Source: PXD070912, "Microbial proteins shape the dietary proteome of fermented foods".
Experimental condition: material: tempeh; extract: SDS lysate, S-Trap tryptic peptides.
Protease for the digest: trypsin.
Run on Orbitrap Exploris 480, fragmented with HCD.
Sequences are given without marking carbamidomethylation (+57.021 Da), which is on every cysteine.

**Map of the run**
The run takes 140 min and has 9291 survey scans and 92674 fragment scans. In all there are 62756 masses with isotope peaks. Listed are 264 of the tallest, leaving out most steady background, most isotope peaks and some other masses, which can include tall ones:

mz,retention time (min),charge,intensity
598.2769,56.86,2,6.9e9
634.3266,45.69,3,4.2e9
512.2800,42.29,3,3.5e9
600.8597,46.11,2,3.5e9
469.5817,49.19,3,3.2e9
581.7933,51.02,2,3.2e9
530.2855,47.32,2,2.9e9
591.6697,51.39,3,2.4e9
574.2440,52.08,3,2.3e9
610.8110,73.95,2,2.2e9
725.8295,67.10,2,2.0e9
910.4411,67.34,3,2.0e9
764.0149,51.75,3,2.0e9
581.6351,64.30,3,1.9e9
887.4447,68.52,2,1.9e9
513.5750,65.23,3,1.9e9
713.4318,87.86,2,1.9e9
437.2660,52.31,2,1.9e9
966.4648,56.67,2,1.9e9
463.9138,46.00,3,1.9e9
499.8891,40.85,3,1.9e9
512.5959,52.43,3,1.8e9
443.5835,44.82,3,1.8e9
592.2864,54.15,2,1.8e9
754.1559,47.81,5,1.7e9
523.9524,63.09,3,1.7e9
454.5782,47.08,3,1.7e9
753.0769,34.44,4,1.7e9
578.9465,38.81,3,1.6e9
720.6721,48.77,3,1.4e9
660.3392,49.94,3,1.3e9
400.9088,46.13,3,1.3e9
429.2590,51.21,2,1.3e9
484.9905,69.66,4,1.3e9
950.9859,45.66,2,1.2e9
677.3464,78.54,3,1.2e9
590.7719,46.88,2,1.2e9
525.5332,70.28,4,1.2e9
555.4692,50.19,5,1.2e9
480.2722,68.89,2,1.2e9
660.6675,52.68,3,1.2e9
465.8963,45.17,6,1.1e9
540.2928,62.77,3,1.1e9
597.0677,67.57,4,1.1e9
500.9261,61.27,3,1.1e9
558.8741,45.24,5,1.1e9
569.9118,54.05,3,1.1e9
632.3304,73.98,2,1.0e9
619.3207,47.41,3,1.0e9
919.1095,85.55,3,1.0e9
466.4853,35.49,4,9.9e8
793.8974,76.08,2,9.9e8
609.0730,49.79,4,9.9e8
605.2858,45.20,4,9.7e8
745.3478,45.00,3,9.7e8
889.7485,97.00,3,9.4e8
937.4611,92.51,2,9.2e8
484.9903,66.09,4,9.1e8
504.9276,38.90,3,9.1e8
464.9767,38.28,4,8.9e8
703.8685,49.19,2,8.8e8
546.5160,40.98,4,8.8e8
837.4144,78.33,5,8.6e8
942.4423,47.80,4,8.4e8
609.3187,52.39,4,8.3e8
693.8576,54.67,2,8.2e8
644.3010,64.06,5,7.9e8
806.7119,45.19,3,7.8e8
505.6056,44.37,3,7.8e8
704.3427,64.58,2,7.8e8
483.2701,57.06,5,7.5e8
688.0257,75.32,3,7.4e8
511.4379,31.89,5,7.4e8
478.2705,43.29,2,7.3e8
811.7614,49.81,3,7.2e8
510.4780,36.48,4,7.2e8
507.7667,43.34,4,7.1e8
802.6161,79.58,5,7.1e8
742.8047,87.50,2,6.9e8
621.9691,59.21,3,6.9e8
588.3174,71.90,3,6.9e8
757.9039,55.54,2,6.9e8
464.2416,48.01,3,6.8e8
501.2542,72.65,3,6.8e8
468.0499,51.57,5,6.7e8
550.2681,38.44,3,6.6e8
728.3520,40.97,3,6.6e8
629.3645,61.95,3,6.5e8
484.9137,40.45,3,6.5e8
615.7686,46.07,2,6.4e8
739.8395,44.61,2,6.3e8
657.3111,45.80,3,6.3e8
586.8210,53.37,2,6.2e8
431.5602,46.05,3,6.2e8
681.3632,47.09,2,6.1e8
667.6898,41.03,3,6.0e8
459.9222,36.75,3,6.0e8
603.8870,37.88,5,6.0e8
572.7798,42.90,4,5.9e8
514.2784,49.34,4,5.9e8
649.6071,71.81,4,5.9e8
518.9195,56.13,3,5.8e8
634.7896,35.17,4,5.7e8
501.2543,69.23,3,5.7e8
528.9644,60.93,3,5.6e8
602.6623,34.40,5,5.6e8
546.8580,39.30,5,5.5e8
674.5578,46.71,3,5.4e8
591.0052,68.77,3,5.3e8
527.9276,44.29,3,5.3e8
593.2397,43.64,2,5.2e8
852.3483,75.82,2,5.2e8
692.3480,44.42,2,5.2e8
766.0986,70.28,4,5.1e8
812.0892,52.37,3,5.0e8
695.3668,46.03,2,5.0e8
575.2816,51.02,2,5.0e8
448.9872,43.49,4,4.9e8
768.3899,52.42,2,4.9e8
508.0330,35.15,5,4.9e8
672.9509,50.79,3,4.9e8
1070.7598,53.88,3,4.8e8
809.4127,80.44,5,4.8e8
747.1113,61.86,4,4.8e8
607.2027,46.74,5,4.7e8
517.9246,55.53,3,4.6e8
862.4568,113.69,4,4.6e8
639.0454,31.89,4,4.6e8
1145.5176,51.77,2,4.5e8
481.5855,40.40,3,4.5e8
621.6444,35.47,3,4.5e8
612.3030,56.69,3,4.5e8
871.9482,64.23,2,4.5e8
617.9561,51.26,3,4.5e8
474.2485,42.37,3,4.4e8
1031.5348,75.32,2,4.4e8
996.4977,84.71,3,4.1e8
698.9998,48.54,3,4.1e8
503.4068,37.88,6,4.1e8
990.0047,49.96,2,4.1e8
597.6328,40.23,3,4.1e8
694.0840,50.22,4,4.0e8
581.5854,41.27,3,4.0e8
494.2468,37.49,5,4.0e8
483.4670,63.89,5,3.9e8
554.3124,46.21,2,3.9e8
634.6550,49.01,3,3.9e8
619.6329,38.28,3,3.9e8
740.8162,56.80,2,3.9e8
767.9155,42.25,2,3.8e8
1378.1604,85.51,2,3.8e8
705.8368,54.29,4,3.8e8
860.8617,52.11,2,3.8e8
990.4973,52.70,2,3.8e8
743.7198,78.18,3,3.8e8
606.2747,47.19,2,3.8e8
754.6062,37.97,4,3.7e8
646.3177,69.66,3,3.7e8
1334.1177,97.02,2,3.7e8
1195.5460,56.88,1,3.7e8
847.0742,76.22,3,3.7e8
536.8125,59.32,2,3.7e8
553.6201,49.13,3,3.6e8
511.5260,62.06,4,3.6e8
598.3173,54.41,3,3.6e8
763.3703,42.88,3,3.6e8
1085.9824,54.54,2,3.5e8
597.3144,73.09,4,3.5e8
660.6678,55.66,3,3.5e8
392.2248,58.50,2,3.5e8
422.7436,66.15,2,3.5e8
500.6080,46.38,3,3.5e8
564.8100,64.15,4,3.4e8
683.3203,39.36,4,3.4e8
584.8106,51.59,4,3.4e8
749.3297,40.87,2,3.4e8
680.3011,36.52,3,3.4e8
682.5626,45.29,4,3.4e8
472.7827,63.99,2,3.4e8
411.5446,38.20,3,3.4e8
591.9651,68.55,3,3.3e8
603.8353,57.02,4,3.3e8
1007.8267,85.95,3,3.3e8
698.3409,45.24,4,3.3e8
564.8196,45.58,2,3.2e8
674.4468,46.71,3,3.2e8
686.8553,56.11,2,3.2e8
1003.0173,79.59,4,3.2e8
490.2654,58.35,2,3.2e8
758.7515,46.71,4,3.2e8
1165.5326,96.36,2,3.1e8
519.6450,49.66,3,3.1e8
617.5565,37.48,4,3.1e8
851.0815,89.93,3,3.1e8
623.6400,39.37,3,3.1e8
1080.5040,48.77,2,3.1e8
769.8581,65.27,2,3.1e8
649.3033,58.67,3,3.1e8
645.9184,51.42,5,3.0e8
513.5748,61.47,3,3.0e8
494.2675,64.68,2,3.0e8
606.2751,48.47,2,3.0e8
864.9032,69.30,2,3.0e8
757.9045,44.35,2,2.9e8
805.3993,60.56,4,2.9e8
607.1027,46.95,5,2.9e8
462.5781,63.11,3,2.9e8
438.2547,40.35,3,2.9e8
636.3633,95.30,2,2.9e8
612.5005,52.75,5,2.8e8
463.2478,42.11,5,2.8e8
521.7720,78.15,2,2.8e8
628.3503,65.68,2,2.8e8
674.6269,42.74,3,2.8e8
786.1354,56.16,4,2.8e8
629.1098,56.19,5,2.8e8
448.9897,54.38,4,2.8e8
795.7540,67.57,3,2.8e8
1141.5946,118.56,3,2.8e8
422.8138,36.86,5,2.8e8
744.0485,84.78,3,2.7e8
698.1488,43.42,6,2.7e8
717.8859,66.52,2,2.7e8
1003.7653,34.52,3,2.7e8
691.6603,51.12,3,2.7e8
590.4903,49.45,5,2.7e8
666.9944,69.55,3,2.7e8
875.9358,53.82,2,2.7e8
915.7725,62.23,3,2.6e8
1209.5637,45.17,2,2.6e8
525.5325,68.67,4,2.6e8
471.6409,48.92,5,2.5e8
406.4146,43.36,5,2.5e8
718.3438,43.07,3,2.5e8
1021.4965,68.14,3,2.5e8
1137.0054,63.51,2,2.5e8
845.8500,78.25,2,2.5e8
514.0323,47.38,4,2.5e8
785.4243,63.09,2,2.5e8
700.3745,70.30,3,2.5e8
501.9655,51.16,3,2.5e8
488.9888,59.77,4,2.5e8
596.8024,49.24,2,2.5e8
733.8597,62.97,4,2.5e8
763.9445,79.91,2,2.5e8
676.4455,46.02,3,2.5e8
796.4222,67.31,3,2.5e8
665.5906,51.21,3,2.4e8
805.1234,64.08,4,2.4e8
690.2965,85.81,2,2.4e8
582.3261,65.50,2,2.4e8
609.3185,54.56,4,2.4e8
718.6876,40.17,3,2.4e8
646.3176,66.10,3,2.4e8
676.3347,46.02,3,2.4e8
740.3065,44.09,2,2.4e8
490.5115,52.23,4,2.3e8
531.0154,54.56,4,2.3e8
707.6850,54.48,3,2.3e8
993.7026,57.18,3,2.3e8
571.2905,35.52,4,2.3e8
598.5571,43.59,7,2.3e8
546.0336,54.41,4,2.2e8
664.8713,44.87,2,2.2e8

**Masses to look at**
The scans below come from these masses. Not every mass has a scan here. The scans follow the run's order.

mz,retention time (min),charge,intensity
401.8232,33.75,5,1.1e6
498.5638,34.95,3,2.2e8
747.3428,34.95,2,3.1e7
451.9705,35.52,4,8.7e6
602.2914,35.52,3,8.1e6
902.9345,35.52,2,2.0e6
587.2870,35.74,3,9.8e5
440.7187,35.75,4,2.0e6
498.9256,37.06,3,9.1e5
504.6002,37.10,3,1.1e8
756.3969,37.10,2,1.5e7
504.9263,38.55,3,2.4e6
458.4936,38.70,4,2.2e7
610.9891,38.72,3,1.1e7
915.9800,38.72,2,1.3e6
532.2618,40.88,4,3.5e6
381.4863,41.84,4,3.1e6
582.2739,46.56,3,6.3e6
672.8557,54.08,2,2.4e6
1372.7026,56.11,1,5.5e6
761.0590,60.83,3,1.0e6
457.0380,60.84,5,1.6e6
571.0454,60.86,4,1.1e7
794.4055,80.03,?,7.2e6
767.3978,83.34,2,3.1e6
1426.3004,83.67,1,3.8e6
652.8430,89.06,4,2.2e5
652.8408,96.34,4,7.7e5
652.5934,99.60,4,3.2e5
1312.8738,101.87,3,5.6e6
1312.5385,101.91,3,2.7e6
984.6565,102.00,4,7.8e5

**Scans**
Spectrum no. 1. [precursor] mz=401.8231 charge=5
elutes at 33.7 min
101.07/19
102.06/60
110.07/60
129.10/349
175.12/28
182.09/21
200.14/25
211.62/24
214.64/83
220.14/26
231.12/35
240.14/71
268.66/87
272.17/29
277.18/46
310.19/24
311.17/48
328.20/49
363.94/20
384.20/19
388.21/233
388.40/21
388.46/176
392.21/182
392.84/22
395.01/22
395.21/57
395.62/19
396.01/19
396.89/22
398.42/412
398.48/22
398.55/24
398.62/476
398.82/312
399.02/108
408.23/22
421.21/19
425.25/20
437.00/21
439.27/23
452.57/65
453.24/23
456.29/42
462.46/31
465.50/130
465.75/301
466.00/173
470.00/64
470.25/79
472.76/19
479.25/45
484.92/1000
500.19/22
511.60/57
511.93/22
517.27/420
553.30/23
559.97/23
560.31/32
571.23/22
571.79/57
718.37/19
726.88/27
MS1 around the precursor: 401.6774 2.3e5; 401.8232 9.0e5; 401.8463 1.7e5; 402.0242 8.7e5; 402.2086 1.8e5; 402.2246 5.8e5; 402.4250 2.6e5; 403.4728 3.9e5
Peaks accounted for:
175.12  y1 +R
272.17  y2 +P
214.64  y3 2+ +R
421.21  y8 2+
571.79  y11 2+ +PFG
452.57  y13 3+ +GR
726.88  y14 2+ +P
484.92  y14 3+
517.27  y15 3+ +P
559.97  y16 3+ +K
328.20  b3 +KQA
456.29  b4 +K
277.18  b5 2+ +P
384.20  y7-NH3 2+
718.37  y14-NH3 2+
240.14  b2-NH3
310.19  b3-H2O
311.17  b3-NH3
439.27  b4-NH3
220.14  b4-NH3 2+
268.66  b5-NH3 2+
398.42  prec-NH3 5+
200.14  int(AK)
408.23  int(PPGR)
425.25  int(QAKP)
101.07  Imm-Q
398.62  prec-NH3 5+ iso1
398.82  prec-NH3 5+ iso2
399.02  prec-NH3 5+ iso3
560.31  y16 3+ iso1
Leading candidate: KQAKPPGRPFGGPSGDRPR (99%)

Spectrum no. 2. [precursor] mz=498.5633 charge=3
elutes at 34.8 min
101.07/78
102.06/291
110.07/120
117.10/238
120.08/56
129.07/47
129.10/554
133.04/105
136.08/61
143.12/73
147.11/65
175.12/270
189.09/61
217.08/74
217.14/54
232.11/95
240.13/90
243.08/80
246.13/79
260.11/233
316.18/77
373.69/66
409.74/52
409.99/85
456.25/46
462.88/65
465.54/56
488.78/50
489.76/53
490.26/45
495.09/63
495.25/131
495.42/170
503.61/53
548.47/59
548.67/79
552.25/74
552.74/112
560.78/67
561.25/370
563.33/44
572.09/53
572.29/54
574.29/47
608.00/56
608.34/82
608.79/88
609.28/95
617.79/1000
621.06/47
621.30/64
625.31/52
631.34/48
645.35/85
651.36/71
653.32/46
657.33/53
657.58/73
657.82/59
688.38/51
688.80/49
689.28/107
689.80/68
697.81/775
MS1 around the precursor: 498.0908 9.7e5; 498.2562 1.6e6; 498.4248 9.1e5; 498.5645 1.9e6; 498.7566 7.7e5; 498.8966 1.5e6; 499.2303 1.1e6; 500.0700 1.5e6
Peaks accounted for:
175.12  y1 +R
631.34  y4 +RYH
316.18  y4 2+
373.69  y5 2+ +D
561.25  y8 2+ +QSC
617.79  y9 2+ +L
697.81  y10 2+ +C
465.54  y10 3+
260.11  b2 +VC
552.25  y8-H2O 2+
552.74  y8-NH3 2+
608.79  y9-H2O 2+
609.28  y9-NH3 2+
688.80  y10-H2O 2+
232.11  a2
101.07  Imm-Q
110.07  Imm-H
133.04  Imm-C(cam)
136.08  Imm-Y
Leading candidate: VCLQSCDRYHR (99%)

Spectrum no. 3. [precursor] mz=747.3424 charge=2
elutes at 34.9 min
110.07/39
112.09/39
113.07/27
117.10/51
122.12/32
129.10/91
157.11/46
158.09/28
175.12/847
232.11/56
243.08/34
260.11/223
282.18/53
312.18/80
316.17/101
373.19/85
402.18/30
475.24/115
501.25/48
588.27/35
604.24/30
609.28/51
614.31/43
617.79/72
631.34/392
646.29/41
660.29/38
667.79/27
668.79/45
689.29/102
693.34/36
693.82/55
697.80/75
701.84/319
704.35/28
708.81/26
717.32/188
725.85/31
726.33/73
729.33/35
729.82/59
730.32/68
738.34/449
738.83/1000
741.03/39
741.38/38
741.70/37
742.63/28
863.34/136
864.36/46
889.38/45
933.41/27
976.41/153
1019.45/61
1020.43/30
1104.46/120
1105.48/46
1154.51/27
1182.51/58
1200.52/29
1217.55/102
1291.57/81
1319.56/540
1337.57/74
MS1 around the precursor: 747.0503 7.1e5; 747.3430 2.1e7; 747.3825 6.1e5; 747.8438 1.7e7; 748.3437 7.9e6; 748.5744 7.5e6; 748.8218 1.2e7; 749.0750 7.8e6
The same neutral mass as scan 2, at another charge and at about the same time. Shared peaks include that scan's b2, y1, y4, y9 2+ and y10 2+.
Peaks accounted for:
175.12  y1 +R
312.18  y2 +H
475.24  y3 +Y
631.34  y4 +R
617.79  y9 2+
697.80  y10 2+ +C
260.11  b2 +VC
373.19  b3 +L
501.25  b4 +Q
588.27  b5 +S
863.34  b7 +CD
1019.45  b8 +R
1182.51  b9 +Y
1319.56  b10 +H
660.29  b10 2+
157.11  y1-H2O
158.09  y1-NH3
614.31  y4-NH3
729.33  y5-NH3
889.38  y6-NH3
976.41  y7-NH3
1104.46  y8-NH3
1217.55  y9-NH3
609.28  y9-NH3 2+
689.29  y10-NH3 2+
232.11  a2
1154.51  a9
1291.57  a10
738.34  prec-H2O 2+
738.83  prec-NH3 2+
402.18  int(CLQ)
110.07  Imm-H
112.09  Imm-R-NH3
Leading candidate: VCLQSCDRYHR (99%)

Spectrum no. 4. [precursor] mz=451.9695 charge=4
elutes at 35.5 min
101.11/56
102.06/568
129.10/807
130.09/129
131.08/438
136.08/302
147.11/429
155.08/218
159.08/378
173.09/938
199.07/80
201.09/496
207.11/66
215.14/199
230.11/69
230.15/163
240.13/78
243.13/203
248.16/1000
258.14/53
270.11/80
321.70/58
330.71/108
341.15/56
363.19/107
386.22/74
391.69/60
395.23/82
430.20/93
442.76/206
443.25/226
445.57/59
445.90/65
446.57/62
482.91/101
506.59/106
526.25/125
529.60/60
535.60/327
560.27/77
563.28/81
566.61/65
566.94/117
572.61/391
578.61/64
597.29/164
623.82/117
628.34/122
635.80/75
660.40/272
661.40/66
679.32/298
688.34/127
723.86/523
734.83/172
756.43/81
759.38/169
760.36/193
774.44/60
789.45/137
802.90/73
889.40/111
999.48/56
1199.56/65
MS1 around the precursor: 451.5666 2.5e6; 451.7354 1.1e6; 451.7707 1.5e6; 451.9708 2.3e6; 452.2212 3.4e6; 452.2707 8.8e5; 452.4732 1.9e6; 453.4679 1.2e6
Peaks accounted for:
147.11  y1 +K
248.16  y2 +T
363.19  y3 +D
526.25  y4 +Y
597.29  y5 +A
760.36  y6 +Y
889.40  y7 +E
623.82  y10 2+ +KTK
688.34  y11 2+ +E
723.86  y12 2+ +A
482.91  y12 3+
759.38  y13 2+ +A
506.59  y13 3+
802.90  y14 2+ +S
535.60  y14 3+
578.61  y15 3+ +E
201.09  b2 +AE
129.10  y1-H2O
130.09  y1-NH3
230.15  y2-H2O
999.48  y8-H2O
270.11  b3-H2O
341.15  b4-H2O
173.09  a2
131.08  int(SA-CO)
159.08  int(SA)
230.11  int(SAA)
240.13  int(EK-H2O)
258.14  int(EK)
101.11  Imm-K
102.06  Imm-E
136.08  Imm-Y
Leading candidate: AESAAEKTKEYAYDTK (99%)

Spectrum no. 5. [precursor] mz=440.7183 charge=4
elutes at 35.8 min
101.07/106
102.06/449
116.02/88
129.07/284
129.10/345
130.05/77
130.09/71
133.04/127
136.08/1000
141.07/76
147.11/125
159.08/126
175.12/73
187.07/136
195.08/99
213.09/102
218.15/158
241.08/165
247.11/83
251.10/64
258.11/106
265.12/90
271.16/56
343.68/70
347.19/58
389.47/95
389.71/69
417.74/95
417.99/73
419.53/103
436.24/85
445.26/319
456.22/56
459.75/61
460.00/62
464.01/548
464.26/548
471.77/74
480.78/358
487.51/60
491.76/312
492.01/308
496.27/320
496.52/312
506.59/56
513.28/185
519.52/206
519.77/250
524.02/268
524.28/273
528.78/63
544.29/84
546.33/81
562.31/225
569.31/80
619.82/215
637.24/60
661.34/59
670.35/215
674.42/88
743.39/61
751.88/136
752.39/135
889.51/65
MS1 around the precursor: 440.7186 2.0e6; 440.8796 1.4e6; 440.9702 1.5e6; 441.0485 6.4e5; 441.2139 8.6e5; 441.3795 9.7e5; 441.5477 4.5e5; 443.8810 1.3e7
Peaks accounted for:
147.11  y1 +K
218.15  y2 +A
347.19  y3 +E
546.33  y5 +AK
674.42  y6 +K
889.51  y8 +SQ
445.26  y8 2+
480.78  y9 2+ +A
562.31  y10 2+ +Y
619.82  y11 2+ +D
670.35  y12 2+ +T
751.88  y13 2+ +Y
129.07  b2 +AG
258.11  b3 +E
637.24  b6 +YTD
129.10  y1-H2O
130.09  y1-NH3
471.77  y9-H2O 2+
661.34  y12-H2O 2+
101.07  a2
102.06  Imm-E
136.08  Imm-Y
Leading candidate: AGEYTDYASQKAKEAK (99%)

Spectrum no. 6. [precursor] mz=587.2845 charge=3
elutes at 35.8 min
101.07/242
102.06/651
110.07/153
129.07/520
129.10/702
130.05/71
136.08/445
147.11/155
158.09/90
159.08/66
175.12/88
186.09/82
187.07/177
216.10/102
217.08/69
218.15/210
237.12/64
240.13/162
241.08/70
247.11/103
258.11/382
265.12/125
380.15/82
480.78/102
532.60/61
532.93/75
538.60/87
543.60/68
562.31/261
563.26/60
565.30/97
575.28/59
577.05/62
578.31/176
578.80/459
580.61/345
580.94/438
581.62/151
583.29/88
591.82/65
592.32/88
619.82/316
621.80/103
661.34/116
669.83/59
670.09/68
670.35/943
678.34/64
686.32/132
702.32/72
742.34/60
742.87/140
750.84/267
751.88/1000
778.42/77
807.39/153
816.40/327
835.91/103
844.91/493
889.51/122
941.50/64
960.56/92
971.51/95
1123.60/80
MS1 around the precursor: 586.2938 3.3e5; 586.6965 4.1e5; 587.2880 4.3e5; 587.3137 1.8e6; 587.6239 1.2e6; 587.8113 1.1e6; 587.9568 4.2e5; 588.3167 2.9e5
Same neutral mass as scan 5, at another charge and at about the same time. Recurring here: scan 5's y1, y2, y8, y9 2+, y10 2+, y11 2+, y12 2+ and y13 2+.
Peaks accounted for:
147.11  y1 +K
218.15  y2 +A
889.51  y8
480.78  y9 2+ +A
1123.60  y10 +Y
562.31  y10 2+
619.82  y11 2+ +D
670.35  y12 2+ +T
751.88  y13 2+ +Y
816.40  y14 2+ +E
844.91  y15 2+ +G
129.07  b2 +AG
258.11  b3 +E
129.10  y1-H2O
661.34  y12-H2O 2+
742.87  y13-H2O 2+
835.91  y15-H2O 2+
101.07  a2
581.62  prec-NH3 3+
159.08  int(AS)
187.07  int(GE)
216.10  int(SQ)
217.08  int(TD)
237.12  int(YT-CO)
247.11  int(YT-H2O)
265.12  int(YT)
380.15  int(YTD)
102.06  Imm-E
136.08  Imm-Y
Leading candidate: AGEYTDYASQKAKEAK (90%)

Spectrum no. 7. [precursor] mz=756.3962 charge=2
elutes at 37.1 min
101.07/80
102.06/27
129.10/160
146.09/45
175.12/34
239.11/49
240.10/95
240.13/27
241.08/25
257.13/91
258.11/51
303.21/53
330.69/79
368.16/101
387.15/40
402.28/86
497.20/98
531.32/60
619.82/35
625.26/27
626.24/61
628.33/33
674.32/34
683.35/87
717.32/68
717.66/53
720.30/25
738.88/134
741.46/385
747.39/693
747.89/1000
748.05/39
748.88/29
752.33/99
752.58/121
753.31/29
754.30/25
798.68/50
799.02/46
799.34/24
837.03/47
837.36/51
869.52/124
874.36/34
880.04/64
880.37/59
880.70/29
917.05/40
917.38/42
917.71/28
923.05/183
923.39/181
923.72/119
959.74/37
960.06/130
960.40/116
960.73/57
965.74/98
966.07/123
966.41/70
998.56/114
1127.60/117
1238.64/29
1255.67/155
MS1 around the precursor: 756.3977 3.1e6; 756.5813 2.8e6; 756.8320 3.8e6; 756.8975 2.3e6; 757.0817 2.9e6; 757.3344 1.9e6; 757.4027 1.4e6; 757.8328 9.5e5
Peaks accounted for:
303.21  y2 +RK
402.28  y3 +V
531.32  y4 +E
741.46  y6 +PL
869.52  y7 +Q
998.56  y8 +E
1127.60  y9 +E
1255.67  y10 +Q
628.33  y10 2+
257.13  b2 +QQ
683.35  b11 2+
129.10  y1-H2O
1238.64  y10-NH3
619.82  y10-NH3 2+
239.11  b2-H2O
240.10  b2-NH3
368.16  b3-NH3
497.20  b4-NH3
625.26  b5-H2O
626.24  b5-NH3
753.31  b6-H2O
754.30  b6-NH3
101.07  a1
747.39  prec-H2O 2+
747.89  prec-NH3 2+
258.11  int(QE)
387.15  int(QEE)
102.06  Imm-E
Leading candidate: QQQEEQPLEVRK (99%)

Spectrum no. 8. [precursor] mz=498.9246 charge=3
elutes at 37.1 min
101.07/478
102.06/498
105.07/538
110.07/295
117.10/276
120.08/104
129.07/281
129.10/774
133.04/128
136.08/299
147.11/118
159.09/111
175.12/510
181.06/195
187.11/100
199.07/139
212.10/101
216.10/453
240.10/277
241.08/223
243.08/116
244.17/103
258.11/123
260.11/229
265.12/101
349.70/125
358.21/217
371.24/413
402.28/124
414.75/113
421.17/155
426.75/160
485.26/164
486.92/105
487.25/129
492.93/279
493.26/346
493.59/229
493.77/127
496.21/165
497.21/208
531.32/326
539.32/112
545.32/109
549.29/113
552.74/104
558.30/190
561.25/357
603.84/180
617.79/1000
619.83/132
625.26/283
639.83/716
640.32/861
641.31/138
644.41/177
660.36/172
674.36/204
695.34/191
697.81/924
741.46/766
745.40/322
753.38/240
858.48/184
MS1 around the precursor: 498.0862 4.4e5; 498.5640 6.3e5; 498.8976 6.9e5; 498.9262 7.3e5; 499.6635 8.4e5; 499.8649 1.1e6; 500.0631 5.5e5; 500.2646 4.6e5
Against scan 7, this peptide measures about 17.03 Da lighter. Shared peaks include that scan's y3, y4 and y6. Shifted by that mass: scan 7's b2 to 240.10.
Peaks accounted for:
147.11  y1 +K
402.28  y3 +VR
531.32  y4 +E
644.41  y5 +L
741.46  y6 +P
371.24  y6 2+
240.10  b2 +(pyro)-QQ
129.10  y1-H2O
426.75  y7-NH3 2+
619.83  y10-NH3 2+
212.10  a2
101.07  Imm-Q
102.06  Imm-E
Leading candidate: (pyro)-QQQEEQPLEVRK (99%)

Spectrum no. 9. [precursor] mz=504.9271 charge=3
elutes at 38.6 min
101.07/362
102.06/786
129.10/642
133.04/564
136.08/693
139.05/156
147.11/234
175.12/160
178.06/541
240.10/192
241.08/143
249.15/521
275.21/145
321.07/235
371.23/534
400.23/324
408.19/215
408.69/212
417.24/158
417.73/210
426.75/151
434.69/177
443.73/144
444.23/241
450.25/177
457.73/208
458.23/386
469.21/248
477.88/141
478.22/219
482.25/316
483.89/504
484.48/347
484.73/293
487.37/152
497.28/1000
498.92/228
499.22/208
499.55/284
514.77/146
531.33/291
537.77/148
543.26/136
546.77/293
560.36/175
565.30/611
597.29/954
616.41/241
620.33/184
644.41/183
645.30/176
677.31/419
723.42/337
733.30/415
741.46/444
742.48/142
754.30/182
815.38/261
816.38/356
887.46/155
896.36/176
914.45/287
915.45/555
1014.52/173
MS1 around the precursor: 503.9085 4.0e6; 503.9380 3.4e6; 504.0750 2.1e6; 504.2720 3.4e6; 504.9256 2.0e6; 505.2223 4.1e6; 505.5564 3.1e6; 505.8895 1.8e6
Peaks accounted for:
147.11  y1 +K
531.33  y4 +EVR
644.41  y5 +L
741.46  y6 +P
371.23  y6 2+
129.10  y1-H2O
426.75  y7-NH3 2+
240.10  b2-H2O
241.08  b2-NH3
754.30  b6-H2O
101.07  a1
498.92  prec-H2O 3+
102.06  Imm-E
Leading candidate: QQ(deam)QEEQPLEVRK (35%) or Q(deam)QQEEQPLEVRK (30%) or QQQ(deam)EEQPLEVRK (5%) or QQQEEQ(deam)PLEVRK (5%)
The doubt is over which residue is modified.

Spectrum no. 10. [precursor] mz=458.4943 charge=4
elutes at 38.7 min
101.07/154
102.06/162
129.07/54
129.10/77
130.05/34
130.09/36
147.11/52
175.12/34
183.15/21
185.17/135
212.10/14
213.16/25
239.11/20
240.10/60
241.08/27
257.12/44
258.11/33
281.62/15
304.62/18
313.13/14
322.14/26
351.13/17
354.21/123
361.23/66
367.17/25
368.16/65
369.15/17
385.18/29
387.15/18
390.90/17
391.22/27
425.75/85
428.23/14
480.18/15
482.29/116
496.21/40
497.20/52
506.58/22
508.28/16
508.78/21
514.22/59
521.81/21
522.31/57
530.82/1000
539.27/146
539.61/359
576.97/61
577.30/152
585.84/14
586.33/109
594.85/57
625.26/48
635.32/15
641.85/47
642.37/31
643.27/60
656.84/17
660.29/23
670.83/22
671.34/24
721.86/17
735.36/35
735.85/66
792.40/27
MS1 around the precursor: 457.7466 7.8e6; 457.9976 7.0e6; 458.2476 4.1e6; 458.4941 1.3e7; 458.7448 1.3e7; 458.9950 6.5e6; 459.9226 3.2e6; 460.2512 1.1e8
Peaks accounted for:
175.12  y1 +R
361.23  y5 2+
425.75  y6 2+ +E
482.29  y7 2+ +L
530.82  y8 2+ +P
354.21  y8 3+
594.85  y9 2+ +Q
257.12  b2 +QQ
385.18  b3 +Q
514.22  b4 +E
643.27  b5 +E
521.81  y8-H2O 2+
522.31  y8-NH3 2+
585.84  y9-H2O 2+
586.33  y9-NH3 2+
239.11  b2-H2O
240.10  b2-NH3
367.17  b3-H2O
368.16  b3-NH3
496.21  b4-H2O
497.20  b4-NH3
625.26  b5-H2O
101.07  a1
258.11  int(QE)
387.15  int(QEE)
102.06  Imm-E
Leading candidate: QQQEEQPLEVRKYR (99%)

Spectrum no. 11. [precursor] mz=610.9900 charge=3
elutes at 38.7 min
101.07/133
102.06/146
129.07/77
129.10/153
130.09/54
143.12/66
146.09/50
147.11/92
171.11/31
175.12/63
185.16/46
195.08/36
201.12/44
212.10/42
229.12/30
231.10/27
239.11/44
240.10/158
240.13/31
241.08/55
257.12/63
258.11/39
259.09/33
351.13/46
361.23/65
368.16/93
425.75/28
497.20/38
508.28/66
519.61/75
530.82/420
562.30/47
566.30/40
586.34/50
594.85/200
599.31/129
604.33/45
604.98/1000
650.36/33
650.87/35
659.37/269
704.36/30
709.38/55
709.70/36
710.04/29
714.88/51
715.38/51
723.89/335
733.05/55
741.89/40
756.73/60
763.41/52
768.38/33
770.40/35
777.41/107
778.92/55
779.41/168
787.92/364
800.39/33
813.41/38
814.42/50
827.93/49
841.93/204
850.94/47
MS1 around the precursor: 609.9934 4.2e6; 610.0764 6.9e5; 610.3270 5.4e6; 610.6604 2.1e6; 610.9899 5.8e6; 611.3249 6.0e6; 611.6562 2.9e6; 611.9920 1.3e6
Same neutral mass as scan 10, in a different charge state and at about the same time. Shared peaks include scan 10's b2, y1, y5 2+, y6 2+, y8 2+ and y9 2+.
Peaks accounted for:
175.12  y1 +R
361.23  y5 2+
425.75  y6 2+ +E
530.82  y8 2+ +PL
594.85  y9 2+ +Q
659.37  y10 2+ +E
723.89  y11 2+ +E
787.92  y12 2+ +Q
257.12  b2 +QQ
586.34  y9-NH3 2+
650.36  y10-H2O 2+
714.88  y11-H2O 2+
778.92  y12-H2O 2+
779.41  y12-NH3 2+
239.11  b2-H2O
240.10  b2-NH3
368.16  b3-NH3
497.20  b4-NH3
101.07  a1
604.98  prec-H2O 3+
201.12  int(EV-CO)
229.12  int(EV)
231.10  int(EE-CO)
241.08  int(EE-H2O)
258.11  int(QE)
259.09  int(EE)
102.06  Imm-E
650.87  y10-H2O 2+ iso1
715.38  y11-H2O 2+ iso1
Leading candidate: QQQEEQPLEVRKYR (99%)

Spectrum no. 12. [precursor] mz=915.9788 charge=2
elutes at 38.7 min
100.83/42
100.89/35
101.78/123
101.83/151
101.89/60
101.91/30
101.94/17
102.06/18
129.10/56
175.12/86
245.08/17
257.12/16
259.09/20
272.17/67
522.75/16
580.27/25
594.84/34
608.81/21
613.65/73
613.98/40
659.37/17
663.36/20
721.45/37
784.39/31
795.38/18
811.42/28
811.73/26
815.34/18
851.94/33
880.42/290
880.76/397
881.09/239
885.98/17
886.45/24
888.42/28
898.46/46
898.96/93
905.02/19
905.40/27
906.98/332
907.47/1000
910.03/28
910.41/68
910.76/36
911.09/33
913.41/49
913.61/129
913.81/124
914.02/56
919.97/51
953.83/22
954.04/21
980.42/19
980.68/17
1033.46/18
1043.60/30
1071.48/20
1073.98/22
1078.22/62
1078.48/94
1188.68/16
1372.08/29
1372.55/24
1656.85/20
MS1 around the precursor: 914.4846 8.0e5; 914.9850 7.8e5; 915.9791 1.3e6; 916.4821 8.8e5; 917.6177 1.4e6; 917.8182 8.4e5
Same neutral mass as scan 10, at another charge and at about the same time. Recurring here: that scan's b2, y1 and y9 2+.
Peaks accounted for:
175.12  y1 +R
721.45  y5
1188.68  y9
594.84  y9 2+
659.37  y10 2+ +E
851.94  y13 2+ +QQE
257.12  b2 +QQ
1656.85  b13
1043.60  y8-NH3
906.98  prec-H2O 2+
907.47  prec-NH3 2+
102.06  Imm-E
Leading candidate: QQQEEQPLEVRKYR (90%)

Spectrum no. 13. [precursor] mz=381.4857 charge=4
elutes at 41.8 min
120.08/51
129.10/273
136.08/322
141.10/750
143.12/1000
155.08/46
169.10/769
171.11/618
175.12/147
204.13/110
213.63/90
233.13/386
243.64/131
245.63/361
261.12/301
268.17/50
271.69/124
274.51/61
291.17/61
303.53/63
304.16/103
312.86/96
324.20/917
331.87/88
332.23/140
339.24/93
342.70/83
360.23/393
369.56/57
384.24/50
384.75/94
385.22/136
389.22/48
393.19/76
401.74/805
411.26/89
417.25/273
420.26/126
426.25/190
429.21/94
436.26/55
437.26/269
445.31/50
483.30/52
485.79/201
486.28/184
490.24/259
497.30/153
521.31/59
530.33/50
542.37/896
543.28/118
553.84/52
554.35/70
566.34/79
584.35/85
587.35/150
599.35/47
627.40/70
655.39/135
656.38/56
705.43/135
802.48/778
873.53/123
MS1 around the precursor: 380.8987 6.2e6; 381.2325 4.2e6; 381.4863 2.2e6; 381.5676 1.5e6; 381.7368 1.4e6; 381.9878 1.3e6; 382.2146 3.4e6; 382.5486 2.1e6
Peaks accounted for:
175.12  y1 +R
304.16  y2 +E
417.25  y3 +I
530.33  y4 +I
587.35  y5 +G
342.70  y6 2+ +P
384.75  b6 2+
420.26  b7 2+ +A
312.86  b8 3+ +P
497.30  b9 2+ +G
331.87  b9 3+
553.84  b10 2+ +I
369.56  b10 3+
411.26  b7-H2O 2+
554.35  b10 2+ iso1
Leading candidate: RRVEVKAPGIIER (75%) or RRVEVKAPGILER (15%)
These differ only by I and L, which have the same mass.
Likely co-fragmented peptide: GGLRVTAPAM(ox)R, 3+, precursor 382.21. Ions: b4 384.24, b5 483.30, b6 584.35, b7 655.39

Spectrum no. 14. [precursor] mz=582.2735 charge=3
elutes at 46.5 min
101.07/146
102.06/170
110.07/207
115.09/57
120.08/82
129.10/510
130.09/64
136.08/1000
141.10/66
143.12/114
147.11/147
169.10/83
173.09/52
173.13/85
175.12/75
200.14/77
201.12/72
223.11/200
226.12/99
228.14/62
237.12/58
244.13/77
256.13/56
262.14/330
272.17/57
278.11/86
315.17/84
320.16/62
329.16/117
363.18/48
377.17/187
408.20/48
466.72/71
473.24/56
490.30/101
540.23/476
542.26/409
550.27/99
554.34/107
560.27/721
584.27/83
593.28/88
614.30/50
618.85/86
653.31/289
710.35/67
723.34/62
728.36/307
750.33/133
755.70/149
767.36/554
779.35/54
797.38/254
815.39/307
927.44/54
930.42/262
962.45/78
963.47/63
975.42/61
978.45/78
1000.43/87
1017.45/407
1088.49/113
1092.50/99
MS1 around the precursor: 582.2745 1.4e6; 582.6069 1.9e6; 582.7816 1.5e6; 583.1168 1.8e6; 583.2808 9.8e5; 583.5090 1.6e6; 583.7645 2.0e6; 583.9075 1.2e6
Peaks accounted for:
147.11  y1 +K
262.14  y2 +D
377.17  y3 +D
540.23  y4 +Y
653.31  y5 +L
767.36  y6 +N
930.42  y7 +Y
1017.45  y8 +S
1088.49  y9 +A
593.28  y10 2+ +P
244.13  b2 +KD
173.09  b3 2+ +T
473.24  b5 +AG
237.12  b5 2+
560.27  b6 +S
329.16  b7 2+ +P
728.36  b8 +A
815.39  b9 +S
408.20  b9 2+
978.45  b10 +Y
1092.50  b11 +N
129.10  y1-H2O
130.09  y1-NH3
750.33  y6-NH3
1000.43  y8-NH3
584.27  y10-H2O 2+
226.12  b2-H2O
542.26  b6-H2O
320.16  b7-H2O 2+
710.35  b8-H2O
797.38  b9-H2O
141.10  int(PA-CO)
169.10  int(PA)
200.14  int(NL-CO)
228.14  int(NL)
256.13  int(SPA)
278.11  int(YN)
136.08  Imm-Y
Leading candidate: KDTAGSPASYNLYDDK (99%)

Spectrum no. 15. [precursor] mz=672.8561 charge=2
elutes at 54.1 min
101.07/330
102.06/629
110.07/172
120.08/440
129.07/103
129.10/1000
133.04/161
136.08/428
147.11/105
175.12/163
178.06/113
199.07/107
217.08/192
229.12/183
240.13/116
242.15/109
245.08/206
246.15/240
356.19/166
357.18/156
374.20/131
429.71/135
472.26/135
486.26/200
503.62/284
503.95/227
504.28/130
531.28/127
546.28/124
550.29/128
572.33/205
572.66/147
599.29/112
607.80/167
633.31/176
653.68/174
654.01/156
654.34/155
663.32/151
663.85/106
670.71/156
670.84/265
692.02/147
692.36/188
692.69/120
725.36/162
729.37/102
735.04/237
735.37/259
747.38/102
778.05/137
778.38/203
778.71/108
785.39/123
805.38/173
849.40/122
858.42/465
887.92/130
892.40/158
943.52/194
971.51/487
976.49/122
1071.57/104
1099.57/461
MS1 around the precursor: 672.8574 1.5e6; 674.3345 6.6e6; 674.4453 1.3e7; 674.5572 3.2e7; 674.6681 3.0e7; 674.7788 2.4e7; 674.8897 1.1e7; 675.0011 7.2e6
Peaks accounted for:
246.15  y2 +NL
374.20  y3 +Q
546.28  b4
633.31  b5 +S
858.42  b7 +PQ
429.71  b7 2+
971.51  b8 +L
486.26  b8 2+
1099.57  b9 +Q
550.29  b9 2+
229.12  y2-NH3
356.19  y3-H2O
357.18  y3-NH3
943.52  a8
1071.57  a9
663.85  prec-H2O 2+
101.07  Imm-Q
120.08  Imm-F
Leading candidate: FNQRSPQLQNL (99%)

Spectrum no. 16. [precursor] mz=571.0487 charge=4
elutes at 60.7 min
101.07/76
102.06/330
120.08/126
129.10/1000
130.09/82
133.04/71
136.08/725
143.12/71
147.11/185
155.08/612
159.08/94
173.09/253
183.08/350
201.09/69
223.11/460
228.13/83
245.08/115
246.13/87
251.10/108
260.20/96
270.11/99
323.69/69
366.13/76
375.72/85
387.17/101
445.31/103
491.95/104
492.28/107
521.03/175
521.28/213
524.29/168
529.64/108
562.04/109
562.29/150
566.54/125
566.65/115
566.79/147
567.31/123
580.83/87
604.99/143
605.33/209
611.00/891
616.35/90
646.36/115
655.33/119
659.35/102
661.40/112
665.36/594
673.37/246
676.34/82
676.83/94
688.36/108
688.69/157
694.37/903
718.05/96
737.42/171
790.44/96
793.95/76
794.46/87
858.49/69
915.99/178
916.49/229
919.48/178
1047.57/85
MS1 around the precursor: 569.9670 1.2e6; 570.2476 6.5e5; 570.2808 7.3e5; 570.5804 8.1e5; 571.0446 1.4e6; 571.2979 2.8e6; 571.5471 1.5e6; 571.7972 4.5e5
Peaks accounted for:
147.11  y1 +K
260.20  y2 +L
445.31  y4 +GK
790.44  y7 +ESE
919.48  y8 +E
1047.57  y9 +K
524.29  y9 2+
580.83  y10 2+ +I
616.35  y11 2+ +A
673.37  y12 2+ +N
737.42  y13 2+ +K
491.95  y13 3+
793.95  y14 2+ +I
529.64  y14 3+
858.49  y15 2+ +E
915.99  y16 2+ +D
611.00  y16 3+
665.36  y17 3+ +Y
694.37  y18 3+ +S
521.03  y18 4+
718.05  y19 3+ +A
201.09  b2 +EA
129.10  y1-H2O
130.09  y1-NH3
183.08  b2-H2O
270.11  b3-H2O
102.06  a1
173.09  a2
566.54  prec-H2O 4+
566.79  prec-NH3 4+
159.08  int(AS)
223.11  int(SY-CO)
245.08  int(DE)
251.10  int(SY)
366.13  int(SYD)
136.08  Imm-Y
492.28  y13 3+ iso1
521.28  y18 4+ iso1
794.46  y14 2+ iso1
916.49  y16 2+ iso1
Leading candidate: EASYDEIKNAIKEESEGKLK (99%)

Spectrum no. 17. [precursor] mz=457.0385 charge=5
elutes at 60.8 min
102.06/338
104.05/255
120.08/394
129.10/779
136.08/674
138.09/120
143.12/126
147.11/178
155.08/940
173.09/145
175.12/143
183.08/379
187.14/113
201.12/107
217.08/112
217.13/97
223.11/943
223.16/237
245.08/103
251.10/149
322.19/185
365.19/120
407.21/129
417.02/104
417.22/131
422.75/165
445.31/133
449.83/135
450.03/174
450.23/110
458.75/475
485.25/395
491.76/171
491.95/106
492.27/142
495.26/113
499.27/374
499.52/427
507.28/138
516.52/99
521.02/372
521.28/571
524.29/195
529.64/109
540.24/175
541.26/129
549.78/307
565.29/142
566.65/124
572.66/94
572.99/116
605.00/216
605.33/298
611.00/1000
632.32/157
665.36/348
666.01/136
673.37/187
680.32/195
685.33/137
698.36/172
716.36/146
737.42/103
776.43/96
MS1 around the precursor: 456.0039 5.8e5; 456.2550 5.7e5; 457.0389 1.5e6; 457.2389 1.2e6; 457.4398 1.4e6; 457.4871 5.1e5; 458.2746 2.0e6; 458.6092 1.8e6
Same neutral mass as scan 16, in a different charge state and at about the same time. Shared peaks include that scan's y4, y9 2+, y12 2+, y13 2+, y13 3+, y14 3+, y16 3+ and y17 3+.
Peaks accounted for:
147.11  y1 +K
445.31  y4 +GKL
223.16  y4 2+
524.29  y9 2+
673.37  y12 2+ +NAI
737.42  y13 2+ +K
491.95  y13 3+
529.64  y14 3+ +I
572.66  y15 3+ +E
611.00  y16 3+ +D
665.36  y17 3+ +Y
417.02  y18 5+ +S
129.10  y1-H2O
183.08  b2-H2O
102.06  a1
173.09  a2
136.08  Imm-Y
417.22  y18 5+ iso1
572.99  y15 3+ iso1
Leading candidate: EASYDEIKNAIKEESEGKLK (90%)

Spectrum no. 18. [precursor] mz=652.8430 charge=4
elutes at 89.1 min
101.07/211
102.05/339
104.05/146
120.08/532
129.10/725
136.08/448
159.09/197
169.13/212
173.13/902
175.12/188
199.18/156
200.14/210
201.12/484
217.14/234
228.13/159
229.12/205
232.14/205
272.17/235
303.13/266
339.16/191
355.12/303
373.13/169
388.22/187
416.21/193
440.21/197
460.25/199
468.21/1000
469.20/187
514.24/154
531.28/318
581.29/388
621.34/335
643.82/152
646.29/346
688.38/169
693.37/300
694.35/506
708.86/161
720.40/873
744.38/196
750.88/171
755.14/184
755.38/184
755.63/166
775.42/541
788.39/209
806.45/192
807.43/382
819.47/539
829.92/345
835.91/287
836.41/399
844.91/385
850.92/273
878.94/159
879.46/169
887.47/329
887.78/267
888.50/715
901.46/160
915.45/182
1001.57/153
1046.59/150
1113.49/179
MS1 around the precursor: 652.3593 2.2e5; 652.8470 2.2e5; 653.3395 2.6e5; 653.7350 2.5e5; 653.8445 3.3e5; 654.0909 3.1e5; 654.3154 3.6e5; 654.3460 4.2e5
Peaks accounted for:
175.12  y1 +R
232.14  y2 +G
460.25  y4 +LN(deam)
531.28  y5 +A
694.35  y6 +Y
807.43  y7 +I
708.86  b12 2+
744.38  b13 2+ +A
844.91  b15 2+ +NS
901.46  b16 2+ +I
339.16  y6-NH3 2+
835.91  b15-H2O 2+
836.41  b15-NH3 2+
104.05  Imm-M
120.08  Imm-F
136.08  Imm-Y
Leading candidate: KNAMFVPHYTLNANSIIYALN(deam)GR (90%)

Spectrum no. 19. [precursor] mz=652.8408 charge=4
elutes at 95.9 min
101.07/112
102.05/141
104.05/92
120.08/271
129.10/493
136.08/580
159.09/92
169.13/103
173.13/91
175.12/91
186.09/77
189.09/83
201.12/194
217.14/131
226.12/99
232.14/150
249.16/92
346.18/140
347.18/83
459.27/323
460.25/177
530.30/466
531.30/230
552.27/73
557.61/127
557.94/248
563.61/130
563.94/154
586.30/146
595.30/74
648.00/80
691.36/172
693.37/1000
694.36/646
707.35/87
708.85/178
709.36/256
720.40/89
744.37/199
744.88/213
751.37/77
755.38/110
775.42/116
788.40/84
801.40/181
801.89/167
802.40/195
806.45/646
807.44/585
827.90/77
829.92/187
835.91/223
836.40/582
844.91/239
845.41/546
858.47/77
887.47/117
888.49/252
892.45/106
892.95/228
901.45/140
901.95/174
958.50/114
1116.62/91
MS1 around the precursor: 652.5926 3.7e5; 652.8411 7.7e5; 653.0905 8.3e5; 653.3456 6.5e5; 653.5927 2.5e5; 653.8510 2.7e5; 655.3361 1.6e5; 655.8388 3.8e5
Peaks accounted for:
175.12  y1 +R
232.14  y2 +G
346.18  y3 +N
459.27  y4 +L
530.30  y5 +A
693.37  y6 +Y
806.45  y7 +I
691.36  b6
788.40  b7 +P
595.30  b10 2+ +HYT
709.36  b12 2+ +LN(deam)
744.88  b13 2+ +A
801.89  b14 2+ +N
845.41  b15 2+ +S
563.94  b15 3+
901.95  b16 2+ +I
958.50  b17 2+ +I
226.12  b2-NH3
836.40  b15-H2O 2+
892.95  b16-H2O 2+
173.13  int(SI-CO)
186.09  int(NA)
201.12  int(SI)
104.05  Imm-M
120.08  Imm-F
136.08  Imm-Y
802.40  b14 2+ iso1
Leading candidate: KNAMFVPHYTLN(deam)ANSIIYALNGR (60%) or KNAMFVPHYTLNAN(deam)SIIYALNGR (35%)
The doubt is over which residue is modified.

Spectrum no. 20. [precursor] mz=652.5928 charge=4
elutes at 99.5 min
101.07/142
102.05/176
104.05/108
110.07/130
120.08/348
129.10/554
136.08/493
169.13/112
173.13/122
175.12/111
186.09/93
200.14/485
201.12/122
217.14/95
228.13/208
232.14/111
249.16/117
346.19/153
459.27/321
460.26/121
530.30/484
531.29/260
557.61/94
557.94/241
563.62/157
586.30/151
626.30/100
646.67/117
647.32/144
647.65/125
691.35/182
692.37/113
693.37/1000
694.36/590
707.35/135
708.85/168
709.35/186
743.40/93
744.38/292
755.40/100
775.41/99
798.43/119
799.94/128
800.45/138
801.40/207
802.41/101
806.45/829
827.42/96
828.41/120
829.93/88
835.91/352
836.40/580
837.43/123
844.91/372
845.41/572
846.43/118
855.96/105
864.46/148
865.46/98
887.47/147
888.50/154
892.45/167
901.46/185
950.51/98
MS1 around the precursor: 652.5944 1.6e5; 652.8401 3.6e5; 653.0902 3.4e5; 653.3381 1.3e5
Relative to scan 18, the neutral mass is about 1.00 Da lighter. Shared peaks include scan 18's b12 2+, b13 2+, b15 2+, b16 2+, y1 and y2. Shifted by that mass: that scan's y6 to 693.37, y7 to 806.45.
Peaks accounted for:
175.12  y1 +R
232.14  y2 +G
346.19  y3 +N
459.27  y4 +L
530.30  y5 +A
693.37  y6 +Y
806.45  y7 +I
691.35  b6
708.85  b12 2+
744.38  b13 2+ +A
801.40  b14 2+ +N
844.91  b15 2+ +S
563.62  b15 3+
901.46  b16 2+ +I
950.51  y17-NH3 2+
835.91  b15-H2O 2+
836.40  b15-NH3 2+
892.45  b16-H2O 2+
173.13  int(SI-CO)
186.09  int(NA)
200.14  int(LN-CO)
201.12  int(SI)
228.13  int(LN)
104.05  Imm-M
110.07  Imm-H
120.08  Imm-F
136.08  Imm-Y
709.35  b12 2+ iso1
845.41  b15 2+ iso1
Leading candidate: KNAMFVPHYTLNANSIIYALNGR (99%)

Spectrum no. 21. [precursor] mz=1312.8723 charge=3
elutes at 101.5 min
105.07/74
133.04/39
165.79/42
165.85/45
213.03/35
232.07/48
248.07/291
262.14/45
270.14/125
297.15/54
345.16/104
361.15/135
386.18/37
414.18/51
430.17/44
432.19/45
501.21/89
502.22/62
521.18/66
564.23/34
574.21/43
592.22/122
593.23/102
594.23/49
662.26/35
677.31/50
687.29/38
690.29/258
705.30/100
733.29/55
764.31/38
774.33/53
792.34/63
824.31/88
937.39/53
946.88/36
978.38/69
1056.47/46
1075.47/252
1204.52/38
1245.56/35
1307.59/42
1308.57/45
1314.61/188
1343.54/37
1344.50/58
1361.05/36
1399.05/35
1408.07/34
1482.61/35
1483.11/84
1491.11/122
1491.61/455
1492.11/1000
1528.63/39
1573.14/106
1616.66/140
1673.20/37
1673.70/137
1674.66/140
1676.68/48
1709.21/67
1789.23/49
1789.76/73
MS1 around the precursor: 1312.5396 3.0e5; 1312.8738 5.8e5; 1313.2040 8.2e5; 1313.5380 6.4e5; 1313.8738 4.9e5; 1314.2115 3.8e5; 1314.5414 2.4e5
Peaks accounted for:
262.14  y2 +DK
593.23  y5 +SED
690.29  y6 +P
1075.47  y9 +PCK
1204.52  y10 +E
764.31  y12 2+ +CY
1674.66  y13 +F
1491.61  y24 2+
1573.14  y25 2+ +Y
1616.66  y26 2+ +S
1673.20  y27 2+ +L
248.07  b2 +SC
361.15  b3 +I
521.18  b4 +C
592.22  b5 +A
705.30  b6 +L
792.34  b7 +S
1399.05  y22-NH3 2+
1482.61  y24-H2O 2+
1483.11  y24-NH3 2+
574.21  b5-H2O
687.29  b6-H2O
774.33  b7-H2O
937.39  b8-H2O
564.23  a5
677.31  a6
232.07  int(CA)
345.16  int(ICA)
386.18  int(PCK)
432.19  int(CALS)
133.04  Imm-C(cam)
1492.11  y24 2+ iso1
1673.70  y27 2+ iso1
Leading candidate: SCICALSYPAQ(deam)CFCVDITDFCYEPCKPSEDDK (65%)

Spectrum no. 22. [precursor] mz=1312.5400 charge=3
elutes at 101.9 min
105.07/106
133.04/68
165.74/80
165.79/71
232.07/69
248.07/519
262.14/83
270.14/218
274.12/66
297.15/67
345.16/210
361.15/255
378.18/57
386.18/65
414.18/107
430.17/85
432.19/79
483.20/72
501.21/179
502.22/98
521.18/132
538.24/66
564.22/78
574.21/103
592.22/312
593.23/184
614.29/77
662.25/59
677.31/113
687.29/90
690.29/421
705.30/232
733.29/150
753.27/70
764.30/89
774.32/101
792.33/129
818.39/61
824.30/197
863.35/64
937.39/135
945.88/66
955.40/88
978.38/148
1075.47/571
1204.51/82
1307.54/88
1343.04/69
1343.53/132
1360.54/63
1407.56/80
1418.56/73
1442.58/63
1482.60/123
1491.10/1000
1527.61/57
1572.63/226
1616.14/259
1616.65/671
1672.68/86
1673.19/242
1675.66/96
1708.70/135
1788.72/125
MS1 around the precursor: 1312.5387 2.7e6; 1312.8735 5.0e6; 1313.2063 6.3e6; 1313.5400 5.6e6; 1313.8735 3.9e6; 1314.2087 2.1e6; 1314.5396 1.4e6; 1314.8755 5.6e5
Peaks accounted for:
262.14  y2 +DK
690.29  y6
818.39  y7 +K
1075.47  y9 +PC
538.24  y9 2+
1204.51  y10 +E
1527.61  y12 +CY
764.30  y12 2+
945.88  y15 2+ +TDF
1343.04  y21 2+
1442.58  y23 2+ +AQ
1491.10  y24 2+ +P
1572.63  y25 2+ +Y
1616.14  y26 2+ +S
1672.68  y27 2+ +L
248.07  b2 +SC
361.15  b3 +I
521.18  b4 +C
592.22  b5 +A
705.30  b6 +L
792.33  b7 +S
955.40  b8 +Y
1482.60  y24-NH3 2+
574.21  b5-H2O
687.29  b6-H2O
774.32  b7-H2O
937.39  b8-H2O
564.22  a5
677.31  a6
232.07  int(CA)
274.12  int(CI)
297.15  int(PAQ)
345.16  int(ICA)
386.18  int(PCK)
432.19  int(CALS)
133.04  Imm-C(cam)
1343.53  y21 2+ iso1
1616.65  y26 2+ iso1
1673.19  y27 2+ iso1
Leading candidate: SCICALSYPAQCFCVDITDFCYEPCKPSEDDK (99%)

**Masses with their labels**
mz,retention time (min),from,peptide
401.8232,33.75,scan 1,KQAKPPGRPFGGPSGDRPR
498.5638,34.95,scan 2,VCLQSCDRYHR
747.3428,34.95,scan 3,VCLQSCDRYHR
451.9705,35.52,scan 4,AESAAEKTKEYAYDTK
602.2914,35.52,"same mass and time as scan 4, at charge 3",AESAAEKTKEYAYDTK
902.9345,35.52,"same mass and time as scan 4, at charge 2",AESAAEKTKEYAYDTK
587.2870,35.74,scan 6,AGEYTDYASQKAKEAK
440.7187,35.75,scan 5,AGEYTDYASQKAKEAK
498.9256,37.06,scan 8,(pyro)-QQQEEQPLEVRK
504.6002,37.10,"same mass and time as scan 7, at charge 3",QQQEEQPLEVRK
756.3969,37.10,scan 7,QQQEEQPLEVRK
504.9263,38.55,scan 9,QQ(deam)QEEQPLEVRK (only a guess)
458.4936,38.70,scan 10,QQQEEQPLEVRKYR
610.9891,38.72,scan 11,QQQEEQPLEVRKYR
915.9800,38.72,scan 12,QQQEEQPLEVRKYR
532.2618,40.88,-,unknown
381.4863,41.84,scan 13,RRVEVKAPGIIER (I or L uncertain)
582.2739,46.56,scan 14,KDTAGSPASYNLYDDK
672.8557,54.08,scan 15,FNQRSPQLQNL
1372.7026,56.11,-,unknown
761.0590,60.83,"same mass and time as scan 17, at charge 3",EASYDEIKNAIKEESEGKLK
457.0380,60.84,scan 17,EASYDEIKNAIKEESEGKLK
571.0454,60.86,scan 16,EASYDEIKNAIKEESEGKLK
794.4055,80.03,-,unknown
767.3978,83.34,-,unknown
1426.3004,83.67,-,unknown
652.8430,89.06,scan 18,KNAMFVPHYTLNANSIIYALN(deam)GR
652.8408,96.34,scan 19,KNAMFVPHYTLN(deam)ANSIIYALNGR (site uncertain)
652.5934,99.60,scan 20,KNAMFVPHYTLNANSIIYALNGR
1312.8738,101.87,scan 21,SCICALSYPAQ(deam)CFCVDITDFCYEPCKPSEDDK (uncertain)
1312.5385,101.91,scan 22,SCICALSYPAQCFCVDITDFCYEPCKPSEDDK
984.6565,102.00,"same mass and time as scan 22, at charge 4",SCICALSYPAQCFCVDITDFCYEPCKPSEDDK